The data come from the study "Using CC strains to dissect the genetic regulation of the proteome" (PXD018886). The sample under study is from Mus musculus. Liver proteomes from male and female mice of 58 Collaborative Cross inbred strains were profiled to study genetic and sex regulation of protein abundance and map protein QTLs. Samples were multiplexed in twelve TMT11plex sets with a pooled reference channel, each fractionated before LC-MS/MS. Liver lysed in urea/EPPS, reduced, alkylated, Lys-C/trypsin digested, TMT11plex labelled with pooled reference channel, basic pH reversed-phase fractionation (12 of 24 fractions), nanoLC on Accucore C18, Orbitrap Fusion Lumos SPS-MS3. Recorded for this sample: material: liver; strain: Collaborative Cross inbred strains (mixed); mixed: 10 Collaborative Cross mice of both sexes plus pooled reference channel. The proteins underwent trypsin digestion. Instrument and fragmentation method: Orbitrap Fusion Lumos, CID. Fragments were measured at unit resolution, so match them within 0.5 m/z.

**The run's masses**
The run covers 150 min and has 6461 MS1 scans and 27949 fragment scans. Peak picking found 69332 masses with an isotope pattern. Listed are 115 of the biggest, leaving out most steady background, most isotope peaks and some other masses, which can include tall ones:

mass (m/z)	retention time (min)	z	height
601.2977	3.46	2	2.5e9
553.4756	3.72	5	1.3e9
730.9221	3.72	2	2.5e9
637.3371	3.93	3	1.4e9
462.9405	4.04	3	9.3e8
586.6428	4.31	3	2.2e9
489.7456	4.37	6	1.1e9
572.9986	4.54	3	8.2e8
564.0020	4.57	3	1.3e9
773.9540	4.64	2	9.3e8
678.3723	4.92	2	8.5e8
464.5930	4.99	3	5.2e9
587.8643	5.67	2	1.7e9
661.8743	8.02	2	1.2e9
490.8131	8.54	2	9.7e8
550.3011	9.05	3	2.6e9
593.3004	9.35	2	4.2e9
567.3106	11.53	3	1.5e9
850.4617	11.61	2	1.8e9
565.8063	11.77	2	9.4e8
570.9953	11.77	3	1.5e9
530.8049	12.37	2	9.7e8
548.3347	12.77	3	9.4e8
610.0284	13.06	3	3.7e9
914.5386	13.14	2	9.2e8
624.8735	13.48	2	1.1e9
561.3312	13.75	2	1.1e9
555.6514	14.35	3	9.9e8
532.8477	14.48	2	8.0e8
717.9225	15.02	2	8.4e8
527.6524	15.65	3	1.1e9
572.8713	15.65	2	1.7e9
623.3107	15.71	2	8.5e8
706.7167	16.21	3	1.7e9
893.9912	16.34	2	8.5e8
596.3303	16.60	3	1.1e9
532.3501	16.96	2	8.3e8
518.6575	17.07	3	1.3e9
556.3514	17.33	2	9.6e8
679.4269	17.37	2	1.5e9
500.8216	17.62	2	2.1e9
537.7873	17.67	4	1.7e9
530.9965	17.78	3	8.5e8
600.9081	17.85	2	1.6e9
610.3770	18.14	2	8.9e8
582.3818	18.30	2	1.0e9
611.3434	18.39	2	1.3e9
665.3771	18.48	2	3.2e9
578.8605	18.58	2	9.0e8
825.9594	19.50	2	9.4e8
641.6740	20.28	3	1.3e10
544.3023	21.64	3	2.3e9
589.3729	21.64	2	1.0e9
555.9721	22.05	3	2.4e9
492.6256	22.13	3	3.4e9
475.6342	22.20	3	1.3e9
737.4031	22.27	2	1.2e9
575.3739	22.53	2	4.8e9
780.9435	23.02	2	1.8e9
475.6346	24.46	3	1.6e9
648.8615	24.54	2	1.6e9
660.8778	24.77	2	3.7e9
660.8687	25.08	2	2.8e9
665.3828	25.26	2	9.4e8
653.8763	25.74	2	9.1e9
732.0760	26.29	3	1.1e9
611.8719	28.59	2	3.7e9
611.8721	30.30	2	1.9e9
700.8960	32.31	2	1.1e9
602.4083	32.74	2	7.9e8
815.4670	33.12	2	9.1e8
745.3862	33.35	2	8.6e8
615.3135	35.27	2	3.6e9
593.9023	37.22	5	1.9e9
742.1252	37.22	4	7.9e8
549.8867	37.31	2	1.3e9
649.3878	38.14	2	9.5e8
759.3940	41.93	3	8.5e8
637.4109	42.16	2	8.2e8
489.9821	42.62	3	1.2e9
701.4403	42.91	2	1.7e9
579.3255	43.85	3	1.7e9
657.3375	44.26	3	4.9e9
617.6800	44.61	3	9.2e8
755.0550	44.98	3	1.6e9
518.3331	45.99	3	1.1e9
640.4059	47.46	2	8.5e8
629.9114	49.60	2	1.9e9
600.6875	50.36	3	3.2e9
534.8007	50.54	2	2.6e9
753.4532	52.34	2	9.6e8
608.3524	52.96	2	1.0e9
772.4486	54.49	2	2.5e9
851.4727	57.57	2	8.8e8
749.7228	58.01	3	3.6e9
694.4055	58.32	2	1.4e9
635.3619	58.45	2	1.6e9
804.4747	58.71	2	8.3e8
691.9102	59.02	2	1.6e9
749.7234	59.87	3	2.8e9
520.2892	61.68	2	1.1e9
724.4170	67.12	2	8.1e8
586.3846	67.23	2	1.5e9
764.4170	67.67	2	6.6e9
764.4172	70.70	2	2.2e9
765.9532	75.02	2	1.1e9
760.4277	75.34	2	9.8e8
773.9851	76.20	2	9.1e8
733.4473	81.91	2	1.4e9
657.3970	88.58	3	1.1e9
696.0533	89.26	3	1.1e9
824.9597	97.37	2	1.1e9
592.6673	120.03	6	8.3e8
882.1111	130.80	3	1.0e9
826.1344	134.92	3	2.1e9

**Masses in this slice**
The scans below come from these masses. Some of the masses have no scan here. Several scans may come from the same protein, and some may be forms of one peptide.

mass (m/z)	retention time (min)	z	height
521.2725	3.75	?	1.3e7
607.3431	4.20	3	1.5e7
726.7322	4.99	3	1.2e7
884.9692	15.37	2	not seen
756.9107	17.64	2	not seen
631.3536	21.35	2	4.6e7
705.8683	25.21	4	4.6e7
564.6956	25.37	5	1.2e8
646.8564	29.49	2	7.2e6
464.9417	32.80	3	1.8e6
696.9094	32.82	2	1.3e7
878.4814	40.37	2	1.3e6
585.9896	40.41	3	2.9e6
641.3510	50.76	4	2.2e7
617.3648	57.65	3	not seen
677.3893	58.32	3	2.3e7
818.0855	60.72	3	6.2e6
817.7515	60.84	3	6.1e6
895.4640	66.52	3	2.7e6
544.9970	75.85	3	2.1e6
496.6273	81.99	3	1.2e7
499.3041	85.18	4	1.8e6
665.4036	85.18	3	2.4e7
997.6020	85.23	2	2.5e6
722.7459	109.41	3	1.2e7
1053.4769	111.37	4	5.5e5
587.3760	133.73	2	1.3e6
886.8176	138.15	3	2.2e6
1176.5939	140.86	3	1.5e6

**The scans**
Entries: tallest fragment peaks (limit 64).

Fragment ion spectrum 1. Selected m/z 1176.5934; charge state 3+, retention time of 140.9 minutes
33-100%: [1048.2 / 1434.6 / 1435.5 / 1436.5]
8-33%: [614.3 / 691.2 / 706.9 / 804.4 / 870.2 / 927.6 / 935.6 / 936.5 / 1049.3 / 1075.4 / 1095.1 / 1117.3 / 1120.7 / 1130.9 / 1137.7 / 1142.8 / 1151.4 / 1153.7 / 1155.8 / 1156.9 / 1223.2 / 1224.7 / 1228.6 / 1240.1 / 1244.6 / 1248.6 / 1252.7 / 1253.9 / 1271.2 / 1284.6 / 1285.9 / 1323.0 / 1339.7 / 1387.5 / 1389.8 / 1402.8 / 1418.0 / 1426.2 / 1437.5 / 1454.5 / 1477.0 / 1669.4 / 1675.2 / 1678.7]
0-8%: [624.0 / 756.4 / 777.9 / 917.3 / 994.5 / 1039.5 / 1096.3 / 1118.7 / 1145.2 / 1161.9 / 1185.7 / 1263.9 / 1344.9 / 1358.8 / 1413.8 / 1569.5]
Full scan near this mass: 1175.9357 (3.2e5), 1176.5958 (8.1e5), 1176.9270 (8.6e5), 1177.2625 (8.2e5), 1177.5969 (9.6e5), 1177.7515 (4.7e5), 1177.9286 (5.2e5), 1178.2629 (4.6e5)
Putative peptide: [+229.1629]-GTLLYGTPTMFVDILNQPDFSSYDFTSIR (prob. 60%)
From: Medium-chain acyl-CoA ligase ACSF2, mitochondrial (Acsf2, Q8VCW8), if the peptide is right
Fragment assignments:
614.3  b4
870.2  b14^2+
935.6  b7
1075.4  y9
1153.7  b19^2+
1248.6  y21^2+
1434.6  y12

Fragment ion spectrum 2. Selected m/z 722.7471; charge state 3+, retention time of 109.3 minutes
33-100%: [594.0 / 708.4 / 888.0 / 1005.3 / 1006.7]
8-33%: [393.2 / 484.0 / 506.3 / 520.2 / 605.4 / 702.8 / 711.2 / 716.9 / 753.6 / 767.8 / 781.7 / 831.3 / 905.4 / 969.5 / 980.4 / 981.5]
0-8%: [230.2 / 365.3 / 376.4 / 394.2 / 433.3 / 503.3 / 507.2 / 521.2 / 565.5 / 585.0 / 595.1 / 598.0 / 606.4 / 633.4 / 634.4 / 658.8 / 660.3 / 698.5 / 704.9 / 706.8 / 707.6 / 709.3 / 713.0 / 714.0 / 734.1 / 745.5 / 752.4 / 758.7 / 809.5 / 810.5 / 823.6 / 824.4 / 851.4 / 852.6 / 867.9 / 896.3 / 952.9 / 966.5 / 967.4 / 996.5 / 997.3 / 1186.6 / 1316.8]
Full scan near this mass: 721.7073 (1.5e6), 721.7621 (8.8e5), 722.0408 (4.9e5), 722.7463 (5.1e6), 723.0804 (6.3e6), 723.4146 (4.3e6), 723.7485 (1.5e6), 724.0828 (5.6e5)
Putative peptide: unidentified

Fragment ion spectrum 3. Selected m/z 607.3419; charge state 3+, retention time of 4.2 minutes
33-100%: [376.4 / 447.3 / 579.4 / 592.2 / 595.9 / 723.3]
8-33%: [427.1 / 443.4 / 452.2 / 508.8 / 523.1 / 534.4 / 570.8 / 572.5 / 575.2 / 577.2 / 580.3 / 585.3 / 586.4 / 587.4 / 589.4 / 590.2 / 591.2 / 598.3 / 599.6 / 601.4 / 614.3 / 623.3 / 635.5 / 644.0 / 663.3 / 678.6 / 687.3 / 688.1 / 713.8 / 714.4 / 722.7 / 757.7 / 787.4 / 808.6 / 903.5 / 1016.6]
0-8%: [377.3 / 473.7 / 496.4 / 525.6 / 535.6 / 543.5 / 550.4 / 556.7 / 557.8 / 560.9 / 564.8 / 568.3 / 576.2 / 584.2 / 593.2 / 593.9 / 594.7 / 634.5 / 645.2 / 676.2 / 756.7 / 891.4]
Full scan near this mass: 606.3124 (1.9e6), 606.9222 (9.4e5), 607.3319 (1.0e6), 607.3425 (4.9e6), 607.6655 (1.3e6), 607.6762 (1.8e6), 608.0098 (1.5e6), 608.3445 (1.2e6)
Putative peptide: [+229.1629]-QLGC[+57.0215]GSALQTQAK[+229.1629] (prob. 99%)
From: Scavenger receptor cysteine-rich type 1 protein M130 (Cd163, Q2VLH6)
Fragment assignments:
376.4  y1
377.3  y1 isotope
443.4  b7-H2O^2+ or a2
447.3  y2
452.2  b7^2+
508.8  b8^2+
575.2  y3
576.2  y3 isotope
601.4  parent-H2O^3+
623.3  b10^2+
676.2  y4
687.3  b11^2+
723.3  b12^2+
787.4  y5-NH3
903.5  b7
1016.6  b8

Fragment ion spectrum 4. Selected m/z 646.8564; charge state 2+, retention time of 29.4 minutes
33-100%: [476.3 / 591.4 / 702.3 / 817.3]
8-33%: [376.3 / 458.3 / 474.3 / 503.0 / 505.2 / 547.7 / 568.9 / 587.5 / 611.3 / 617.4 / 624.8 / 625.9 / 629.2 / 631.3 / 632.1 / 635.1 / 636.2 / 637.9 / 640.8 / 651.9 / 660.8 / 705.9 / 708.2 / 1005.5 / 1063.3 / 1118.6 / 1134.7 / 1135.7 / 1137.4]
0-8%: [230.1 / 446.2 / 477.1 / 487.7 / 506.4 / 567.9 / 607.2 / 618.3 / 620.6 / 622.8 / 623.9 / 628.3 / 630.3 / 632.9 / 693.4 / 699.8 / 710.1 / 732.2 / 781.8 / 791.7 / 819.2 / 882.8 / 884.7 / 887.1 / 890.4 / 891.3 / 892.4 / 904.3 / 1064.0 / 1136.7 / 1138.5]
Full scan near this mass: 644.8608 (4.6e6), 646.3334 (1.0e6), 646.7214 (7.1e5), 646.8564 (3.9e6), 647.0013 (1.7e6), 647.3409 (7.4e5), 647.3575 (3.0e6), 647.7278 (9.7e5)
Putative peptide: [+229.1629]-PFLDDSTLR (prob. 99%)
From: U4/U6 small nuclear ribonucleoprotein Prp3 (Prpf3, Q922U1)
Fragment assignments:
446.2  a2
458.3  y4-H2O
474.3  b2
476.3  y4
477.1  y4 isotope
587.5  b3
591.4  y5
637.9  parent-H2O^2+
702.3  b4
817.3  b5
904.3  b6
1005.5  b7
1118.6  b8

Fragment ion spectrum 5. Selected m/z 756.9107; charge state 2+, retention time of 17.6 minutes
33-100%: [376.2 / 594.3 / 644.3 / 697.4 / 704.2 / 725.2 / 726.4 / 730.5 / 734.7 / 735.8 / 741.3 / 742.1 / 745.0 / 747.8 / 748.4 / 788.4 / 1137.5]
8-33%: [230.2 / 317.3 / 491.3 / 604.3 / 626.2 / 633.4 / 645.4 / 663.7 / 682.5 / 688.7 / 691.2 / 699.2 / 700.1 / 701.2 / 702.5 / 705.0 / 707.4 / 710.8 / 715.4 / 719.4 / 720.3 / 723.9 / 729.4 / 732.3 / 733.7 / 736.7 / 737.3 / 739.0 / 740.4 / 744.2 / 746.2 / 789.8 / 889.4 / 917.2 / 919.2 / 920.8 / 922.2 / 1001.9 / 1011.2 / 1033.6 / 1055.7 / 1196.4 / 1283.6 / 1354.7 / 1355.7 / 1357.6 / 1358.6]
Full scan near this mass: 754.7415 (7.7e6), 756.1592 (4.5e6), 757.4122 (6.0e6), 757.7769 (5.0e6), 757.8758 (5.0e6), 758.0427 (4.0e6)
Putative peptide: [+229.1629]-SYNMPSLDK[+229.1629] (prob. 99%)
From: Melanoma inhibitory activity protein 2 (Mia2, Q91ZV0)
Fragment assignments:
376.2  y1
491.3  y2
594.3  b3
604.3  y3
707.4  b4-H2O
725.2  b4
747.8  parent-H2O^2+
788.4  y5
1033.6  y7
1137.5  b8

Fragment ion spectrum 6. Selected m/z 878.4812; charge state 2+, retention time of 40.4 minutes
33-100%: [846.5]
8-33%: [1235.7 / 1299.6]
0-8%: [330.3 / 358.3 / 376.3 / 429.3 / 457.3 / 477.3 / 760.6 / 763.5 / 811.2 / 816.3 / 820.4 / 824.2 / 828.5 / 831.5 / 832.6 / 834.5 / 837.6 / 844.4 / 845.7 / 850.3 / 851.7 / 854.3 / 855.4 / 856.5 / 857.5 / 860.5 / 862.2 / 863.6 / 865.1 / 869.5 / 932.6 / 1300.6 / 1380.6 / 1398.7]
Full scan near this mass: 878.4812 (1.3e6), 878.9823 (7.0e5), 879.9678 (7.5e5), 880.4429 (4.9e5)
Putative peptide: [+229.1629]-QVPC[+57.0215]FASM[+15.9949]LTK[+229.1629] (prob. 90%)
From: Caspase-6 (Casp6, O08738)
Fragment assignments:
376.3  y1
457.3  b2
477.3  y2
869.5  parent-H2O^2+
1299.6  y9
1300.6  y9 isotope

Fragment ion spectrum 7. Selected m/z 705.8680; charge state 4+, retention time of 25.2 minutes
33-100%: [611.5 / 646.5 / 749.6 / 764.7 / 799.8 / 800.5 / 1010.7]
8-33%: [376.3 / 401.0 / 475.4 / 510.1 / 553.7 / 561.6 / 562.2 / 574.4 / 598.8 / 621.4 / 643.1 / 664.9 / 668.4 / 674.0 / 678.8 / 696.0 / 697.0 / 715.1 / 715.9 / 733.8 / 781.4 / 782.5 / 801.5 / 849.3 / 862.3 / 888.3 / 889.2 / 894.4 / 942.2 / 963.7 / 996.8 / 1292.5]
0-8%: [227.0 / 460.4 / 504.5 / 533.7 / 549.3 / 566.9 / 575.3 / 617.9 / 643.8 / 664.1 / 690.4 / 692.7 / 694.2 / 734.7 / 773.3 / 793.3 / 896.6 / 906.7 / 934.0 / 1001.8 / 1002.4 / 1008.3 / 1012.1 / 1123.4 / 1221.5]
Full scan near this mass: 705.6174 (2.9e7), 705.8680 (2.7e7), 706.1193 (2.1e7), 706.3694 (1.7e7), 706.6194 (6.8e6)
Putative peptide: [+229.1629]-YLDC[+57.0215]INNVAHVGHC[+57.0215]HPEVVK[+229.1629] picked at isotope +1 (prob. 99%)
From: Ethanolamine-phosphate phospho-lyase (Etnppl, Q8BWU8)
Fragment assignments:
376.3  y1
401.0  y5^2+
475.4  y2
510.1  y11^3+
533.7  y12^3+
549.3  y7^2+
574.4  y3
575.3  y3 isotope
611.5  b8^2+
617.9  y8^2+
621.4  b3
643.1  y15^3+
646.5  y9^2+
674.0  b15^3+
696.0  y10^2+
733.8  y17^3+
749.6  b17^3+
764.7  y11^2+
781.4  b4
793.3  b12^2+
799.8  y12^2+
800.5  y5
801.5  y5 isotope
862.3  b13^2+
894.4  b5
906.7  y14^2+
942.2  b14^2+
963.7  y15^2+
1010.7  b15^2+
1221.5  b8
1292.5  b9

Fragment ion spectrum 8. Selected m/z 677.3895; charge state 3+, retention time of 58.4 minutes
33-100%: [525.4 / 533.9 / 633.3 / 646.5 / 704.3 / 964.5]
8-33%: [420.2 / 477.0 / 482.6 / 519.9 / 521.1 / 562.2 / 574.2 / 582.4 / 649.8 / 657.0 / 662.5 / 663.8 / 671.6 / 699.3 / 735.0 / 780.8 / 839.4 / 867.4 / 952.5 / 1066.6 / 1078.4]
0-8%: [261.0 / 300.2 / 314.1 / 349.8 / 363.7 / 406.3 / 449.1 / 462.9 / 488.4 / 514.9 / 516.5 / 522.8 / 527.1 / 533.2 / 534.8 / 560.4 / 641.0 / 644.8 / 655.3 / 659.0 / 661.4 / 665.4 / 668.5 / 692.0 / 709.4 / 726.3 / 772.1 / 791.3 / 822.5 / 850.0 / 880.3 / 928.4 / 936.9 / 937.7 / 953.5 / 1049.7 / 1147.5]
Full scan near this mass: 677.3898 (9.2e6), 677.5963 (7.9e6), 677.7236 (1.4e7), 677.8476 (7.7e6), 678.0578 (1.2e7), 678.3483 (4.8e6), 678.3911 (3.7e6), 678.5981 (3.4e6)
Putative peptide: [+229.1629]-RQLVLLNPYAALC[+57.0215]NR (prob. 99%)
From: Tetratricopeptide repeat protein 36 (Ttc36, Q8VBW8)
Fragment assignments:
314.1  b3^2+
363.7  b4^2+
420.2  b5^2+
449.1  y3
477.0  b6^2+
482.6  y8^2+
533.9  b7^2+
562.2  y4
582.4  b8^2+
633.3  y5
663.8  b9^2+
671.6  parent-H2O^3+
699.3  b10^2+
704.3  y6
709.4  b4-NH3
726.3  b4
735.0  b11^2+
791.3  b12^2+
822.5  b5-NH3
839.4  b5
867.4  y7
928.4  b14^2+
952.5  b6
953.5  b6 isotope
964.5  y8
1066.6  b7
1078.4  y9

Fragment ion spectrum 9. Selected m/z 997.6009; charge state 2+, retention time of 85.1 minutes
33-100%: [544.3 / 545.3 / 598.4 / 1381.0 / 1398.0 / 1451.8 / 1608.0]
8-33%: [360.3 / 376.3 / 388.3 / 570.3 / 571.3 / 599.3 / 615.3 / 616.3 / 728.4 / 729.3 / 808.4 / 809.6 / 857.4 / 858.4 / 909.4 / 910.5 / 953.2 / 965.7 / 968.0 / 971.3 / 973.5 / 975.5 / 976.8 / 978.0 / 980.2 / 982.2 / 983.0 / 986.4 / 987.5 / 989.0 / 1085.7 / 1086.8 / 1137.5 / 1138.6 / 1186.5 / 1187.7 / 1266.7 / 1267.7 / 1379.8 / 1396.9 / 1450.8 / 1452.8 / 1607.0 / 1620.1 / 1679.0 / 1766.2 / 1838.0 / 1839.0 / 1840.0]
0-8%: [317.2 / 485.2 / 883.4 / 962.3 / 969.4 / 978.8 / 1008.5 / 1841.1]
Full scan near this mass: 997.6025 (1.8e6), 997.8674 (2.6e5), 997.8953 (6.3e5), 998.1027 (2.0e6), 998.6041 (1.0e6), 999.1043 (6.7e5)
Putative peptide: [+229.1629]-SAPLPLTVEELAPAK[+229.1629] (prob. 99%)
From: MKIAA0670 protein (Acin1, Q80TU6)
Fragment assignments:
317.2  b1
360.3  a2
376.3  y1
388.3  b2
485.2  b3
544.3  y3
545.3  y3 isotope
570.3  a4
598.4  b4
599.3  b4 isotope
615.3  y4
616.3  y4 isotope
728.4  y5
808.4  b6
857.4  y6
969.4  y7-NH3
1008.5  b8
1085.7  y8
1137.5  b9
1266.7  b10
1379.8  b11
1396.9  y11
1450.8  b12
1607.0  y13

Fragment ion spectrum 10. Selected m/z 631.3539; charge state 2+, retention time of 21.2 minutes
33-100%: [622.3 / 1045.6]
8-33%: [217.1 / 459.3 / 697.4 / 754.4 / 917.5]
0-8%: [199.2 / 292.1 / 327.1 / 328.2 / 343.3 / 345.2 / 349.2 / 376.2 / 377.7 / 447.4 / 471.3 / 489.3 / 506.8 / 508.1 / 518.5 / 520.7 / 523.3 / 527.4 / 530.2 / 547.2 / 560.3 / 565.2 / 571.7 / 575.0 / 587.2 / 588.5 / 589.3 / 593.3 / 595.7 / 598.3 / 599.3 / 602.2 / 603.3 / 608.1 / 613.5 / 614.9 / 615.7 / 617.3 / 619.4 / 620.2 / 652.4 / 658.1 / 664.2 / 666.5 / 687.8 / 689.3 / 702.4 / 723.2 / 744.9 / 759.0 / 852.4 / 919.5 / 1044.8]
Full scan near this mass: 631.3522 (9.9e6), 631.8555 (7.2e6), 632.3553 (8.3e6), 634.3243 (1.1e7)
Putative peptide: [+229.1629]-IPSAVGYQPT (prob. 99%)
From: ATP synthase F(1) complex catalytic subunit beta, mitochondrial (Atp5f1b, P56480)
Fragment assignments:
217.1  y2
327.1  y3-H2O
343.3  b1
345.2  y3
565.2  y5
598.3  b4
599.3  b4 isotope
622.3  parent-H2O^2+
664.2  y6
697.4  b5
754.4  b6
917.5  b7
919.5  y9
1045.6  b8

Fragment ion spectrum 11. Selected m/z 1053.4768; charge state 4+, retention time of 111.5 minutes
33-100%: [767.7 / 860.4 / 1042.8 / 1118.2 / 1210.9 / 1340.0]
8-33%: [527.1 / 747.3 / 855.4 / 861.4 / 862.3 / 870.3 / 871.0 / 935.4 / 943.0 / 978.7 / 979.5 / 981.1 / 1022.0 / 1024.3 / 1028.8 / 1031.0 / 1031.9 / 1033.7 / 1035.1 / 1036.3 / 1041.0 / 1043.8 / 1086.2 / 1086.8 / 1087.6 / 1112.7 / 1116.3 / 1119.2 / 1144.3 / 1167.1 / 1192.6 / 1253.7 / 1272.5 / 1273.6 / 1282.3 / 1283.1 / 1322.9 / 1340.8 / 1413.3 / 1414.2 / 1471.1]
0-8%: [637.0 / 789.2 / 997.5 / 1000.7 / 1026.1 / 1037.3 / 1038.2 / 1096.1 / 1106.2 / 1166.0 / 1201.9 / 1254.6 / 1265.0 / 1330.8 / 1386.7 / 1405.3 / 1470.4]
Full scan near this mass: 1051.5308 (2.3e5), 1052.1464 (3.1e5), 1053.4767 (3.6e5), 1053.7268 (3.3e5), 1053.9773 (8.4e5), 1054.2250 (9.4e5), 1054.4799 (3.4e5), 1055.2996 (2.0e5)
Putative peptide: [+229.1629]-C[+57.0215]VEELPEWNFDGSSTFQSEGSNSNMYLHPVAM[+15.9949]FR (prob. 55%); [+229.1629]-C[+57.0215]VEELPEWNFDGSSTFQSEGSNSNM[+15.9949]YLHPVAMFR (prob. 35%)
Same sequence; the site is what is uncertain.
From: a variant or close relative of Glutamine synthetase (Glul, P15105)
Fragment assignments (first sequence):
747.3  b4
855.4  y7-H2O or y23^3+
860.4  b5
861.4  b5 isotope
870.3  y15^2+
978.7  y17^2+
1042.8  y18^2+ or y27^3+
1116.3  y19^2+
1118.2  y29^3+
1253.7  y22^2+
1265.0  b20^2+
1272.5  b8
1273.6  b8 isotope
1282.3  y23^2+
1340.0  y24^2+
1386.7  b9
1413.3  y25^2+
1470.4  y26^2+

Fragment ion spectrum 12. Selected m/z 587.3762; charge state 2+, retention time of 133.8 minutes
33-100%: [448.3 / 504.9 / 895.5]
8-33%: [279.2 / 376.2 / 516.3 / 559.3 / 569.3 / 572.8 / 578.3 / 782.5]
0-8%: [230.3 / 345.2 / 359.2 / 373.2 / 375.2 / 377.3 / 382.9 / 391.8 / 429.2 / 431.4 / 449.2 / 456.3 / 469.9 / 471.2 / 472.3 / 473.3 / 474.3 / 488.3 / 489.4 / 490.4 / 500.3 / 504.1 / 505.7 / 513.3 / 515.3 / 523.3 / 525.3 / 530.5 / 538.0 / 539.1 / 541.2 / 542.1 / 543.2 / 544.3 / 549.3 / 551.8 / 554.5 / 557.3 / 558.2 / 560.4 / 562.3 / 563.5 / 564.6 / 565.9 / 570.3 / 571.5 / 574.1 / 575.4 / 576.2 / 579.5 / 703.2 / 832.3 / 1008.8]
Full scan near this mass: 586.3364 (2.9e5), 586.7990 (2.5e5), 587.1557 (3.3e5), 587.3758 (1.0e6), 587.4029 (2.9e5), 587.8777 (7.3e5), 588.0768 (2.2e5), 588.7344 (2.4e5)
Putative peptide: [+229.1629]-QLPTLILF (prob. 95%)
From: Thioredoxin-related transmembrane protein 2 (Tmx2, Q9D710)
Fragment assignments:
279.2  y2
471.2  b2
578.3  parent-H2O^2+
782.5  b5
895.5  b6
1008.8  b7

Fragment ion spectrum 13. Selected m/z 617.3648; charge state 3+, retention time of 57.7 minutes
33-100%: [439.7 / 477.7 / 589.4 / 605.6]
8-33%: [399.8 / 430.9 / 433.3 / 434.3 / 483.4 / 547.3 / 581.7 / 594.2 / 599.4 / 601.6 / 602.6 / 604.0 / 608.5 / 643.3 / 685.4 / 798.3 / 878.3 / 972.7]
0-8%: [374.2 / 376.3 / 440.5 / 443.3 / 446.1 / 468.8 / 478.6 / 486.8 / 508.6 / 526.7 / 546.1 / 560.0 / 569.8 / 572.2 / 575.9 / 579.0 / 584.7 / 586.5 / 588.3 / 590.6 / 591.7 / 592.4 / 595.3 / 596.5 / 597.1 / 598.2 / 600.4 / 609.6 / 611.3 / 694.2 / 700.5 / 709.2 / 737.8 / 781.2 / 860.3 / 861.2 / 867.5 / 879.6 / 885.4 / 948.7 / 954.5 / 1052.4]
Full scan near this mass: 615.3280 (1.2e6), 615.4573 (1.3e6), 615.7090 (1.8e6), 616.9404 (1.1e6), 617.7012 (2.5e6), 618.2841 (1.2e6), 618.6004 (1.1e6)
Putative peptide: [+229.1629]-GATLLLSSPSFNGK[+229.1629] (prob. 99%)
From: Medium-chain acyl-CoA ligase ACSF2, mitochondrial (Acsf2, Q8VCW8)
Fragment assignments:
376.3  y1
399.8  b6^2+
433.3  y2
434.3  b7-H2O^2+
439.7  y6^2+
477.7  b8-H2O^2+
483.4  y7^2+
547.3  y3
572.2  b4
643.3  b11-H2O^2+
685.4  b5
798.3  b6
878.3  y6
885.4  b7
972.7  b8
1052.4  y8

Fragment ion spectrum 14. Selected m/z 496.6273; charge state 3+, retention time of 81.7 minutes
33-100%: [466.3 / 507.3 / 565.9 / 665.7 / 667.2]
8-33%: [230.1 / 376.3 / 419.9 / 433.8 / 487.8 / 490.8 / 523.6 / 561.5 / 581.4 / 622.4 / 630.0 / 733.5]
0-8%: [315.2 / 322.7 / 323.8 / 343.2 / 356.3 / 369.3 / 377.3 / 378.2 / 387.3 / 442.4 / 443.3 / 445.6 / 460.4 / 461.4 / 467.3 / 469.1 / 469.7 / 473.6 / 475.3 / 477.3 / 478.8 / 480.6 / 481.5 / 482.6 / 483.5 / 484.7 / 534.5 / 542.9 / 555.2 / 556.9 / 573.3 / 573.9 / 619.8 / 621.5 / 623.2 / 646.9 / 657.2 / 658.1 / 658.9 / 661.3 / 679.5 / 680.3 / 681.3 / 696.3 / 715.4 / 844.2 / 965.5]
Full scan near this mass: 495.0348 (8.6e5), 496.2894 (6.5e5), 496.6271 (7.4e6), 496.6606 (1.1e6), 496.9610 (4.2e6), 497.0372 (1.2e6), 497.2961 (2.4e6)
Putative peptide: [+229.1629]-LVLC[+57.0215]EVFK[+229.1629] with a sodium ion in place of a proton (+21.982 Da); the site is not settled (prob. 40%)
From: Glutamine synthetase (Glul, P15105), if the peptide is right
Fragment assignments:
343.2  b1
376.3  y1
377.3  y1 isotope
387.3  y4^2+
433.8  b5^2+
442.4  b2
483.5  b6^2+
490.8  parent-H2O^3+
523.6  y6^2+
556.9  b7^2+
573.3  y7^2+
622.4  y3
623.2  y3 isotope
715.4  b4
965.5  b6

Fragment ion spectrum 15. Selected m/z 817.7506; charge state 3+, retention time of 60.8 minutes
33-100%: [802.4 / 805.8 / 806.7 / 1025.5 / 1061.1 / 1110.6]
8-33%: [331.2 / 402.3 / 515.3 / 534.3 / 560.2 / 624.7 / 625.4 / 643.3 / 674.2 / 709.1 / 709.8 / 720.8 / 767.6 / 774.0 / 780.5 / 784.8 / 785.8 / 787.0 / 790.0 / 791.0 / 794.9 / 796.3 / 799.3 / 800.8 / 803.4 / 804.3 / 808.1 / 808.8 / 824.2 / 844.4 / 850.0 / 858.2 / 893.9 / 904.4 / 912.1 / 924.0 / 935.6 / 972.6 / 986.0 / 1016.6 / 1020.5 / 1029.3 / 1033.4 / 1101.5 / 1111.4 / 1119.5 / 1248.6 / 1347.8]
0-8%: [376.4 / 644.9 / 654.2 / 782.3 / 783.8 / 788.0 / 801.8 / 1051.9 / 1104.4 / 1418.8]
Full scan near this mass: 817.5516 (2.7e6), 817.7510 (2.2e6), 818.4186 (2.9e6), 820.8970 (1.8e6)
Putative peptide: [+229.1629]-QYSTDPVVEVAETC[+57.0215]QLAVGR (prob. 99%)
From: Deoxyhypusine hydroxylase (Dohh, Q99LN9)
Fragment assignments:
331.2  y3
402.3  y4
515.3  y5
625.4  y6-H2O
643.3  y6
674.2  b10^2+
709.8  b11^2+
796.3  a5
803.4  y7
804.3  y7 isotope
904.4  y8 or b6-NH3
1020.5  b7
1025.5  b16^2+
1033.4  y9
1051.9  b17-H2O^2+
1061.1  b17^2+
1101.5  b8-H2O or b18-H2O^2+
1104.4  y10
1110.6  b18^2+
1119.5  b8
1248.6  b9
1347.8  b10
1418.8  b11

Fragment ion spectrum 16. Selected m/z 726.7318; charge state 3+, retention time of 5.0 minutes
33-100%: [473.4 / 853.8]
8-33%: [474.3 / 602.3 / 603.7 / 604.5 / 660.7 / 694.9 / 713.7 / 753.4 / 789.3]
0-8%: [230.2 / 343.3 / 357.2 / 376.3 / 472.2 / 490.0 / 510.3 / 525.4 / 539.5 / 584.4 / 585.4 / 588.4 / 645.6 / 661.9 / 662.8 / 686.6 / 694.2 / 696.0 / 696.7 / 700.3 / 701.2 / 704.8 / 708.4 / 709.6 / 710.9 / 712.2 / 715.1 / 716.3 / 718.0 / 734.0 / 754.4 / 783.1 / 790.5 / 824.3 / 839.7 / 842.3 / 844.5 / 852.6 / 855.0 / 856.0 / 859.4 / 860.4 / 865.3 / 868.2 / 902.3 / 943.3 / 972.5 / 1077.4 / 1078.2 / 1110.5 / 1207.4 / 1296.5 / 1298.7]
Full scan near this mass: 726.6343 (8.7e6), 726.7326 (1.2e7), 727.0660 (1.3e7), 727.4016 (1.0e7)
Putative peptide: [+229.1629]-LHSGEPQVELEQEPK[+229.1629] (prob. 99%)
From: Melanoma inhibitory activity protein 2 (Mia2, Q91ZV0)
Fragment assignments:
376.3  y1
473.4  y2
474.3  y2 isotope
490.0  b7^2+
584.4  y3-H2O
602.3  y3
603.7  b9^2+
660.7  b10^2+
713.7  y10^2+
753.4  b5
754.4  b5 isotope
789.3  b12^2+
853.8  b13^2+
859.4  y5
972.5  y6

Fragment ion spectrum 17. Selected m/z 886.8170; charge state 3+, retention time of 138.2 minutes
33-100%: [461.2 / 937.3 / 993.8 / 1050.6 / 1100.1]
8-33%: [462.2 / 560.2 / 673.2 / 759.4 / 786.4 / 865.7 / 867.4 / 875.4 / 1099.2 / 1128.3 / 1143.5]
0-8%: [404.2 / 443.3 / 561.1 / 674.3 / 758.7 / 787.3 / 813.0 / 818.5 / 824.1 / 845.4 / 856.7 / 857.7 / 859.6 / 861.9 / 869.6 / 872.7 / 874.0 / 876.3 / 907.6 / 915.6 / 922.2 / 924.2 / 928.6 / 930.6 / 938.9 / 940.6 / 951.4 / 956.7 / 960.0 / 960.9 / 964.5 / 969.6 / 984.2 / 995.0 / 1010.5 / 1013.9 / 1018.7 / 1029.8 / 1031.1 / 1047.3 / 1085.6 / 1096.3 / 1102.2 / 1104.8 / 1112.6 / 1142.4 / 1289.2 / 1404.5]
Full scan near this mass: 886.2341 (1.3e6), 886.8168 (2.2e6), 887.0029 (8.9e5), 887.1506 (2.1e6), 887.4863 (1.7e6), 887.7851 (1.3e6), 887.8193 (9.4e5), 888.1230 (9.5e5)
Putative peptide: [+229.1629]-ALQSAEMSLDQIEQVILVGGATR (prob. 99%)
From: Hypoxia up-regulated protein 1 (Hyou1, Q9JKR6)
Fragment assignments:
404.2  y4
461.2  y5
462.2  y5 isotope
560.2  y6
561.1  y6 isotope
673.2  y7
674.3  y7 isotope
759.4  b12^2+
786.4  y8
787.3  y8 isotope
867.4  y9-H2O
915.6  y17^2+
937.3  b15^2+
993.8  b16^2+
1128.3  b19^2+
1143.5  b9-NH3

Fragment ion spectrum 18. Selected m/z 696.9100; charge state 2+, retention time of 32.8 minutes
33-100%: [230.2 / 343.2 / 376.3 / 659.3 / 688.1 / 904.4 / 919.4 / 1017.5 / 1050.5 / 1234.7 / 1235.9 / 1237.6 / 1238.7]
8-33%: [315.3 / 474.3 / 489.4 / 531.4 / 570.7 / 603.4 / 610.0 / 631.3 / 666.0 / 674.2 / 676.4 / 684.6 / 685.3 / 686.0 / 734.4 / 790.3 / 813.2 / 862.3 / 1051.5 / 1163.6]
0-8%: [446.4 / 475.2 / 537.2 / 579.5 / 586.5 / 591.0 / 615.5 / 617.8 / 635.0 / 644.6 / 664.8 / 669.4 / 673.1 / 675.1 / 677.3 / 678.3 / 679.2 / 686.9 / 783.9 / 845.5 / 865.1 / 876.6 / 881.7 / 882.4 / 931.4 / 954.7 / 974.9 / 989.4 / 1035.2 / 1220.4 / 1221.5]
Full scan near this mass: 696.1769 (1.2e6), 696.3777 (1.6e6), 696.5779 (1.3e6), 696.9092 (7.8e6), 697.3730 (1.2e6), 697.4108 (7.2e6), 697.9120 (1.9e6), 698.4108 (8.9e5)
Putative peptide: [+229.1629]-LMGQMNIK[+229.1629] (prob. 99%)
From: Lipid droplet-associated hydrolase (Ldah, Q8BVA5)
Fragment assignments:
315.3  a1
343.2  b1
376.3  y1
446.4  a2
474.3  b2
475.2  b2 isotope
489.4  y2
531.4  b3
603.4  y3
659.3  b4
688.1  parent-H2O^2+
734.4  y4
790.3  b5
845.5  y5-NH3
862.3  y5
904.4  b6
919.4  y6
1017.5  b7
1050.5  y7
1051.5  y7 isotope

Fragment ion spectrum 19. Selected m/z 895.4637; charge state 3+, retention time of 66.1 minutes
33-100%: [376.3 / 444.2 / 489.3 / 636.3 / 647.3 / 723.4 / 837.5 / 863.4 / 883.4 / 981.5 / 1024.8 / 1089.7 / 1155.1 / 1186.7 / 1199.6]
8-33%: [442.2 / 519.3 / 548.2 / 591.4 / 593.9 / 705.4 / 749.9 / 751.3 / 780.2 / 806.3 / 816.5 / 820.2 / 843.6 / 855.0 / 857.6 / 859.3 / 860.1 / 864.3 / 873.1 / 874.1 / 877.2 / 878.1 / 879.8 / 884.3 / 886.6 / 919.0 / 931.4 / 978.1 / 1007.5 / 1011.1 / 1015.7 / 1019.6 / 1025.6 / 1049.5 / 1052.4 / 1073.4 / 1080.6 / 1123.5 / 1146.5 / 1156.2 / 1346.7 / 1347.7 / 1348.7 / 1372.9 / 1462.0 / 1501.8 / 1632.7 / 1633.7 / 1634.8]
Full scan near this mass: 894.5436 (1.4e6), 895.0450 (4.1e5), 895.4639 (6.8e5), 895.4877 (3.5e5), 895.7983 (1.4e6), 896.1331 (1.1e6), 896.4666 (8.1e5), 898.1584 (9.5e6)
Putative peptide: [+229.1629]-AAFQPNSQIGEEMSQNSFIK[+229.1629] (prob. 99%)
From: MKIAA0670 protein (Acin1, Q80TU6)
Fragment assignments:
376.3  y1
489.3  y2
519.3  b3
593.9  b9^2+
636.3  y3
647.3  b4
705.4  y4-H2O
723.4  y4
749.9  y11^2+
751.3  b12^2+
806.3  y12^2+
837.5  y5
860.1  b14^2+
981.5  b16^2+
1019.6  y16^2+
1024.8  b17^2+
1052.4  y7
1073.4  b8
1089.7  b18-H2O^2+
1155.1  b19^2+
1186.7  b9
1501.8  b12
1632.7  b13
1633.7  b13 isotope

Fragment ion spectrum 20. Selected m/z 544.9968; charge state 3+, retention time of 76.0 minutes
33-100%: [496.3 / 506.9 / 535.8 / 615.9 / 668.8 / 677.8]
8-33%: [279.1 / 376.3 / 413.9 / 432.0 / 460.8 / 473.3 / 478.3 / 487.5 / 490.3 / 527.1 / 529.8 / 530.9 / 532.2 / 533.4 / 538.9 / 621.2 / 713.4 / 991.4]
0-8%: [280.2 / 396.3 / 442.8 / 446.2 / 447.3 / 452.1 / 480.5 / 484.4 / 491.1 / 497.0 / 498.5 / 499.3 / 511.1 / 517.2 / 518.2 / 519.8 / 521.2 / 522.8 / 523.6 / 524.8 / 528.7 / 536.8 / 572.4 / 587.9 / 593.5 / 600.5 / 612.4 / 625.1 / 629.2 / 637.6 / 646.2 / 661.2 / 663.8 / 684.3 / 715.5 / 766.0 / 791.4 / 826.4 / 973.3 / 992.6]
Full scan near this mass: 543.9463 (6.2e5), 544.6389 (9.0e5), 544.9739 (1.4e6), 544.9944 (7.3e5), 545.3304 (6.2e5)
Putative peptide: [+229.1629]-ISAVLLEGMNK[+229.1629] (prob. 90%)
From: T-complex protein 11-like protein 2 (Tcp11l2, Q8K1H7)
Fragment assignments:
376.3  y1
413.9  b6^2+
460.8  y6^2+
473.3  a3 or y2-NH3
478.3  b7^2+
490.3  y2
491.1  y2 isotope
506.9  b8^2+
600.5  b4
621.2  y3
713.4  b5
826.4  b6

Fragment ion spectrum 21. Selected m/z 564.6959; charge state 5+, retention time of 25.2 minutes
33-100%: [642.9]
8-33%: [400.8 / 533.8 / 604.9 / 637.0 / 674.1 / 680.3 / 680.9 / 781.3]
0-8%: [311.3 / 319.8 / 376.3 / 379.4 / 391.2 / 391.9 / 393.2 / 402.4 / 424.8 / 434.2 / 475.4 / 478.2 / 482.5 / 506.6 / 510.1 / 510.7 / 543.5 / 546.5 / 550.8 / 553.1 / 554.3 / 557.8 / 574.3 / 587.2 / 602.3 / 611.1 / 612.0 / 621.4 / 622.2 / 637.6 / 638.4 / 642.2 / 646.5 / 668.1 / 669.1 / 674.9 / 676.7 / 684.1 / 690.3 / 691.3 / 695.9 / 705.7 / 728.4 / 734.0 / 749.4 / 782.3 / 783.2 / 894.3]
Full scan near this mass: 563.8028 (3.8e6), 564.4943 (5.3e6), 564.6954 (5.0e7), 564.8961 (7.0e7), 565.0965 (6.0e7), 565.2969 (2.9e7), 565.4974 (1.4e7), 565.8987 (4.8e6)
Putative peptide: [+229.1629]-YLDC[+57.0215]INNVAHVGHC[+57.0215]HPEVVK[+229.1629] (prob. 99%)
From: Ethanolamine-phosphate phospho-lyase (Etnppl, Q8BWU8)
Fragment assignments:
376.3  y1
393.2  b1
400.8  y5^2+
533.8  y12^3+
574.3  y3
604.9  y14^3+
621.4  b3
622.2  b3 isotope
642.9  y15^3+
674.1  b15^3+
781.3  b4
782.3  b4 isotope

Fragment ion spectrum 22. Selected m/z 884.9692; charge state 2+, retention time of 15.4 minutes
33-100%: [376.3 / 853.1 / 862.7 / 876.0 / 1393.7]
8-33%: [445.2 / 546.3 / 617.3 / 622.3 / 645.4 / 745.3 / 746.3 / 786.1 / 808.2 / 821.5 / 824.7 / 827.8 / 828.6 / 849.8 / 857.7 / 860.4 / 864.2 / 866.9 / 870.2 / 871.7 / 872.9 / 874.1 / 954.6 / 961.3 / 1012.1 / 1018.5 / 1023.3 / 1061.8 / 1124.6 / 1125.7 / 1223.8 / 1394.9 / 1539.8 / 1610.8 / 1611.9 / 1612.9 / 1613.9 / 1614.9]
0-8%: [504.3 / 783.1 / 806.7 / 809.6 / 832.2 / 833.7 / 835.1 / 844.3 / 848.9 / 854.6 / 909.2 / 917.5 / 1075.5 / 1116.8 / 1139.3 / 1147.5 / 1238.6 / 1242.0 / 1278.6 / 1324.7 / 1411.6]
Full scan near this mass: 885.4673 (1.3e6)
Putative peptide: [+229.1629]-SQTVTNTWMDK[+229.1629] (prob. 99%)
From: tRNA (32-2'-O)-methyltransferase regulator THADA (Thada, A8C756)
Fragment assignments:
376.3  y1
445.2  b2
546.3  b3
617.3  a4
622.3  y3
645.4  b4
746.3  b5
808.2  y4
860.4  b6
876.0  parent-H2O^2+
961.3  b7
1023.3  y6
1124.6  y7
1125.7  y7 isotope
1147.5  b8
1223.8  y8
1278.6  b9
1324.7  y9
1393.7  b10
1394.9  b10 isotope

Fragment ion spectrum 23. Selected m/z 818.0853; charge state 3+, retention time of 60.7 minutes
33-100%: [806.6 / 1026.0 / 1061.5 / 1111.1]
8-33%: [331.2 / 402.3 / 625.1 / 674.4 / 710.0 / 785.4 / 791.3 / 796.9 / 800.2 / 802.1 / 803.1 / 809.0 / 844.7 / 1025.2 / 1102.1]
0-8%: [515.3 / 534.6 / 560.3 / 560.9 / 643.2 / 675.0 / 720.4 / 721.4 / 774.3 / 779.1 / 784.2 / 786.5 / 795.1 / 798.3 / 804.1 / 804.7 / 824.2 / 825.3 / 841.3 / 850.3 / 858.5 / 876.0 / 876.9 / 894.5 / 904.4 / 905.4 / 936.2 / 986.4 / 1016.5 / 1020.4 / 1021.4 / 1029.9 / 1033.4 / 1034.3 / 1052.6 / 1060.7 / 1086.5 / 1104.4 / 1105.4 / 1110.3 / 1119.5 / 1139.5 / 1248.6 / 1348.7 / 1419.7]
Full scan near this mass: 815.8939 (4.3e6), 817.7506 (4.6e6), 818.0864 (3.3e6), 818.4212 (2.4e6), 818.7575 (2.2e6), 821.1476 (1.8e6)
Putative peptide: [+229.1629]-QYSTDPVVEVAETC[+57.0215]QLAVGR picked at isotope +1 (prob. 99%)
From: Deoxyhypusine hydroxylase (Dohh, Q99LN9)
Fragment assignments:
331.2  y3
402.3  y4
515.3  y5
625.1  b9^2+
643.2  y6
674.4  b10^2+
710.0  b11^2+
774.3  b12^2+
785.4  y7-H2O
786.5  y7-H2O isotope
824.2  b5
1020.4  b7
1021.4  b7 isotope
1026.0  b16^2+
1033.4  y9
1104.4  y10
1105.4  y10 isotope
1119.5  b8
1248.6  b9

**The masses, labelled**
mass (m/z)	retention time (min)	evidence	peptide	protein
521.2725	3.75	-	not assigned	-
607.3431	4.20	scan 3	[+229.1629]-QLGC[+57.0215]GSALQTQAK[+229.1629]	Cd163
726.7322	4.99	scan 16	[+229.1629]-LHSGEPQVELEQEPK[+229.1629]	Mia2
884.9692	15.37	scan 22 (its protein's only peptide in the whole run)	[+229.1629]-SQTVTNTWMDK[+229.1629]	Thada (rests on one peptide)
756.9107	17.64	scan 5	[+229.1629]-SYNMPSLDK[+229.1629]	Mia2
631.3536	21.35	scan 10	[+229.1629]-IPSAVGYQPT	Atp5f1b
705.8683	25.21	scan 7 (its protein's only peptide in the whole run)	[+229.1629]-YLDC[+57.0215]INNVAHVGHC[+57.0215]HPEVVK[+229.1629] picked at isotope +1	Etnppl (rests on one peptide)
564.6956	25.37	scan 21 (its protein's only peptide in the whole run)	[+229.1629]-YLDC[+57.0215]INNVAHVGHC[+57.0215]HPEVVK[+229.1629]	Etnppl (rests on one peptide)
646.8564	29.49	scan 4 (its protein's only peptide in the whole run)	[+229.1629]-PFLDDSTLR	Prpf3 (rests on one peptide)
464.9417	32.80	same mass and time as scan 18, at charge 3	[+229.1629]-LMGQMNIK[+229.1629]	Ldah
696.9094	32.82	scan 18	[+229.1629]-LMGQMNIK[+229.1629]	Ldah
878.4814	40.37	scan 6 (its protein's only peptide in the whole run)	[+229.1629]-QVPC[+57.0215]FASM[+15.9949]LTK[+229.1629]	Casp6 (rests on one peptide)
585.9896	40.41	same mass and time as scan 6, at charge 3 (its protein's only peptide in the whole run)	[+229.1629]-QVPC[+57.0215]FASM[+15.9949]LTK[+229.1629]	Casp6 (rests on one peptide)
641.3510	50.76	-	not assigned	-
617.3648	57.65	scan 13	[+229.1629]-GATLLLSSPSFNGK[+229.1629]	Acsf2
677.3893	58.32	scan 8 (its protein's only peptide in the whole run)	[+229.1629]-RQLVLLNPYAALC[+57.0215]NR	Ttc36 (rests on one peptide)
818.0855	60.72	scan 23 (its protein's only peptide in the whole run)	[+229.1629]-QYSTDPVVEVAETC[+57.0215]QLAVGR picked at isotope +1	Dohh (rests on one peptide)
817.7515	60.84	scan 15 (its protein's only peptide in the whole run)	[+229.1629]-QYSTDPVVEVAETC[+57.0215]QLAVGR	Dohh (rests on one peptide)
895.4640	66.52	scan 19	[+229.1629]-AAFQPNSQIGEEMSQNSFIK[+229.1629]	Acin1
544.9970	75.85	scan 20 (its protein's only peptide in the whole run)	[+229.1629]-ISAVLLEGMNK[+229.1629]	Tcp11l2 (rests on one peptide)
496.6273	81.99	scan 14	[+229.1629]-LVLC[+57.0215]EVFK[+229.1629] plus a sodium ion in place of a proton (+21.982 Da), site not determined (only a guess)	Glul, if the peptide is right
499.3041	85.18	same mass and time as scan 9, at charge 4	[+229.1629]-SAPLPLTVEELAPAK[+229.1629]	Acin1
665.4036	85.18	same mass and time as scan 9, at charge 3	[+229.1629]-SAPLPLTVEELAPAK[+229.1629]	Acin1
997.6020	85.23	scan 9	[+229.1629]-SAPLPLTVEELAPAK[+229.1629]	Acin1
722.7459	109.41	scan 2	not assigned	-
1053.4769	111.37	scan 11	[+229.1629]-C[+57.0215]VEELPEWNFDGSSTFQSEGSNSNMYLHPVAM[+15.9949]FR (site uncertain)	a variant or close relative of Glul
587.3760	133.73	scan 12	[+229.1629]-QLPTLILF	Tmx2
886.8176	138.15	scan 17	[+229.1629]-ALQSAEMSLDQIEQVILVGGATR	Hyou1
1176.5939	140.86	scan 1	[+229.1629]-GTLLYGTPTMFVDILNQPDFSSYDFTSIR (uncertain)	Acsf2, if the peptide is right

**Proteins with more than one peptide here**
- Scans 5 and 16: 2 peptides of Melanoma inhibitory activity protein 2 (Mia2, Q91ZV0). These scans cover residues 262-276 and 1235-1243 of its 1396 residues.
- Scans 9 and 19: 2 peptides of MKIAA0670 protein (Acin1, Q80TU6). These scans cover residues 59-78 and 466-480 of its 1266 residues.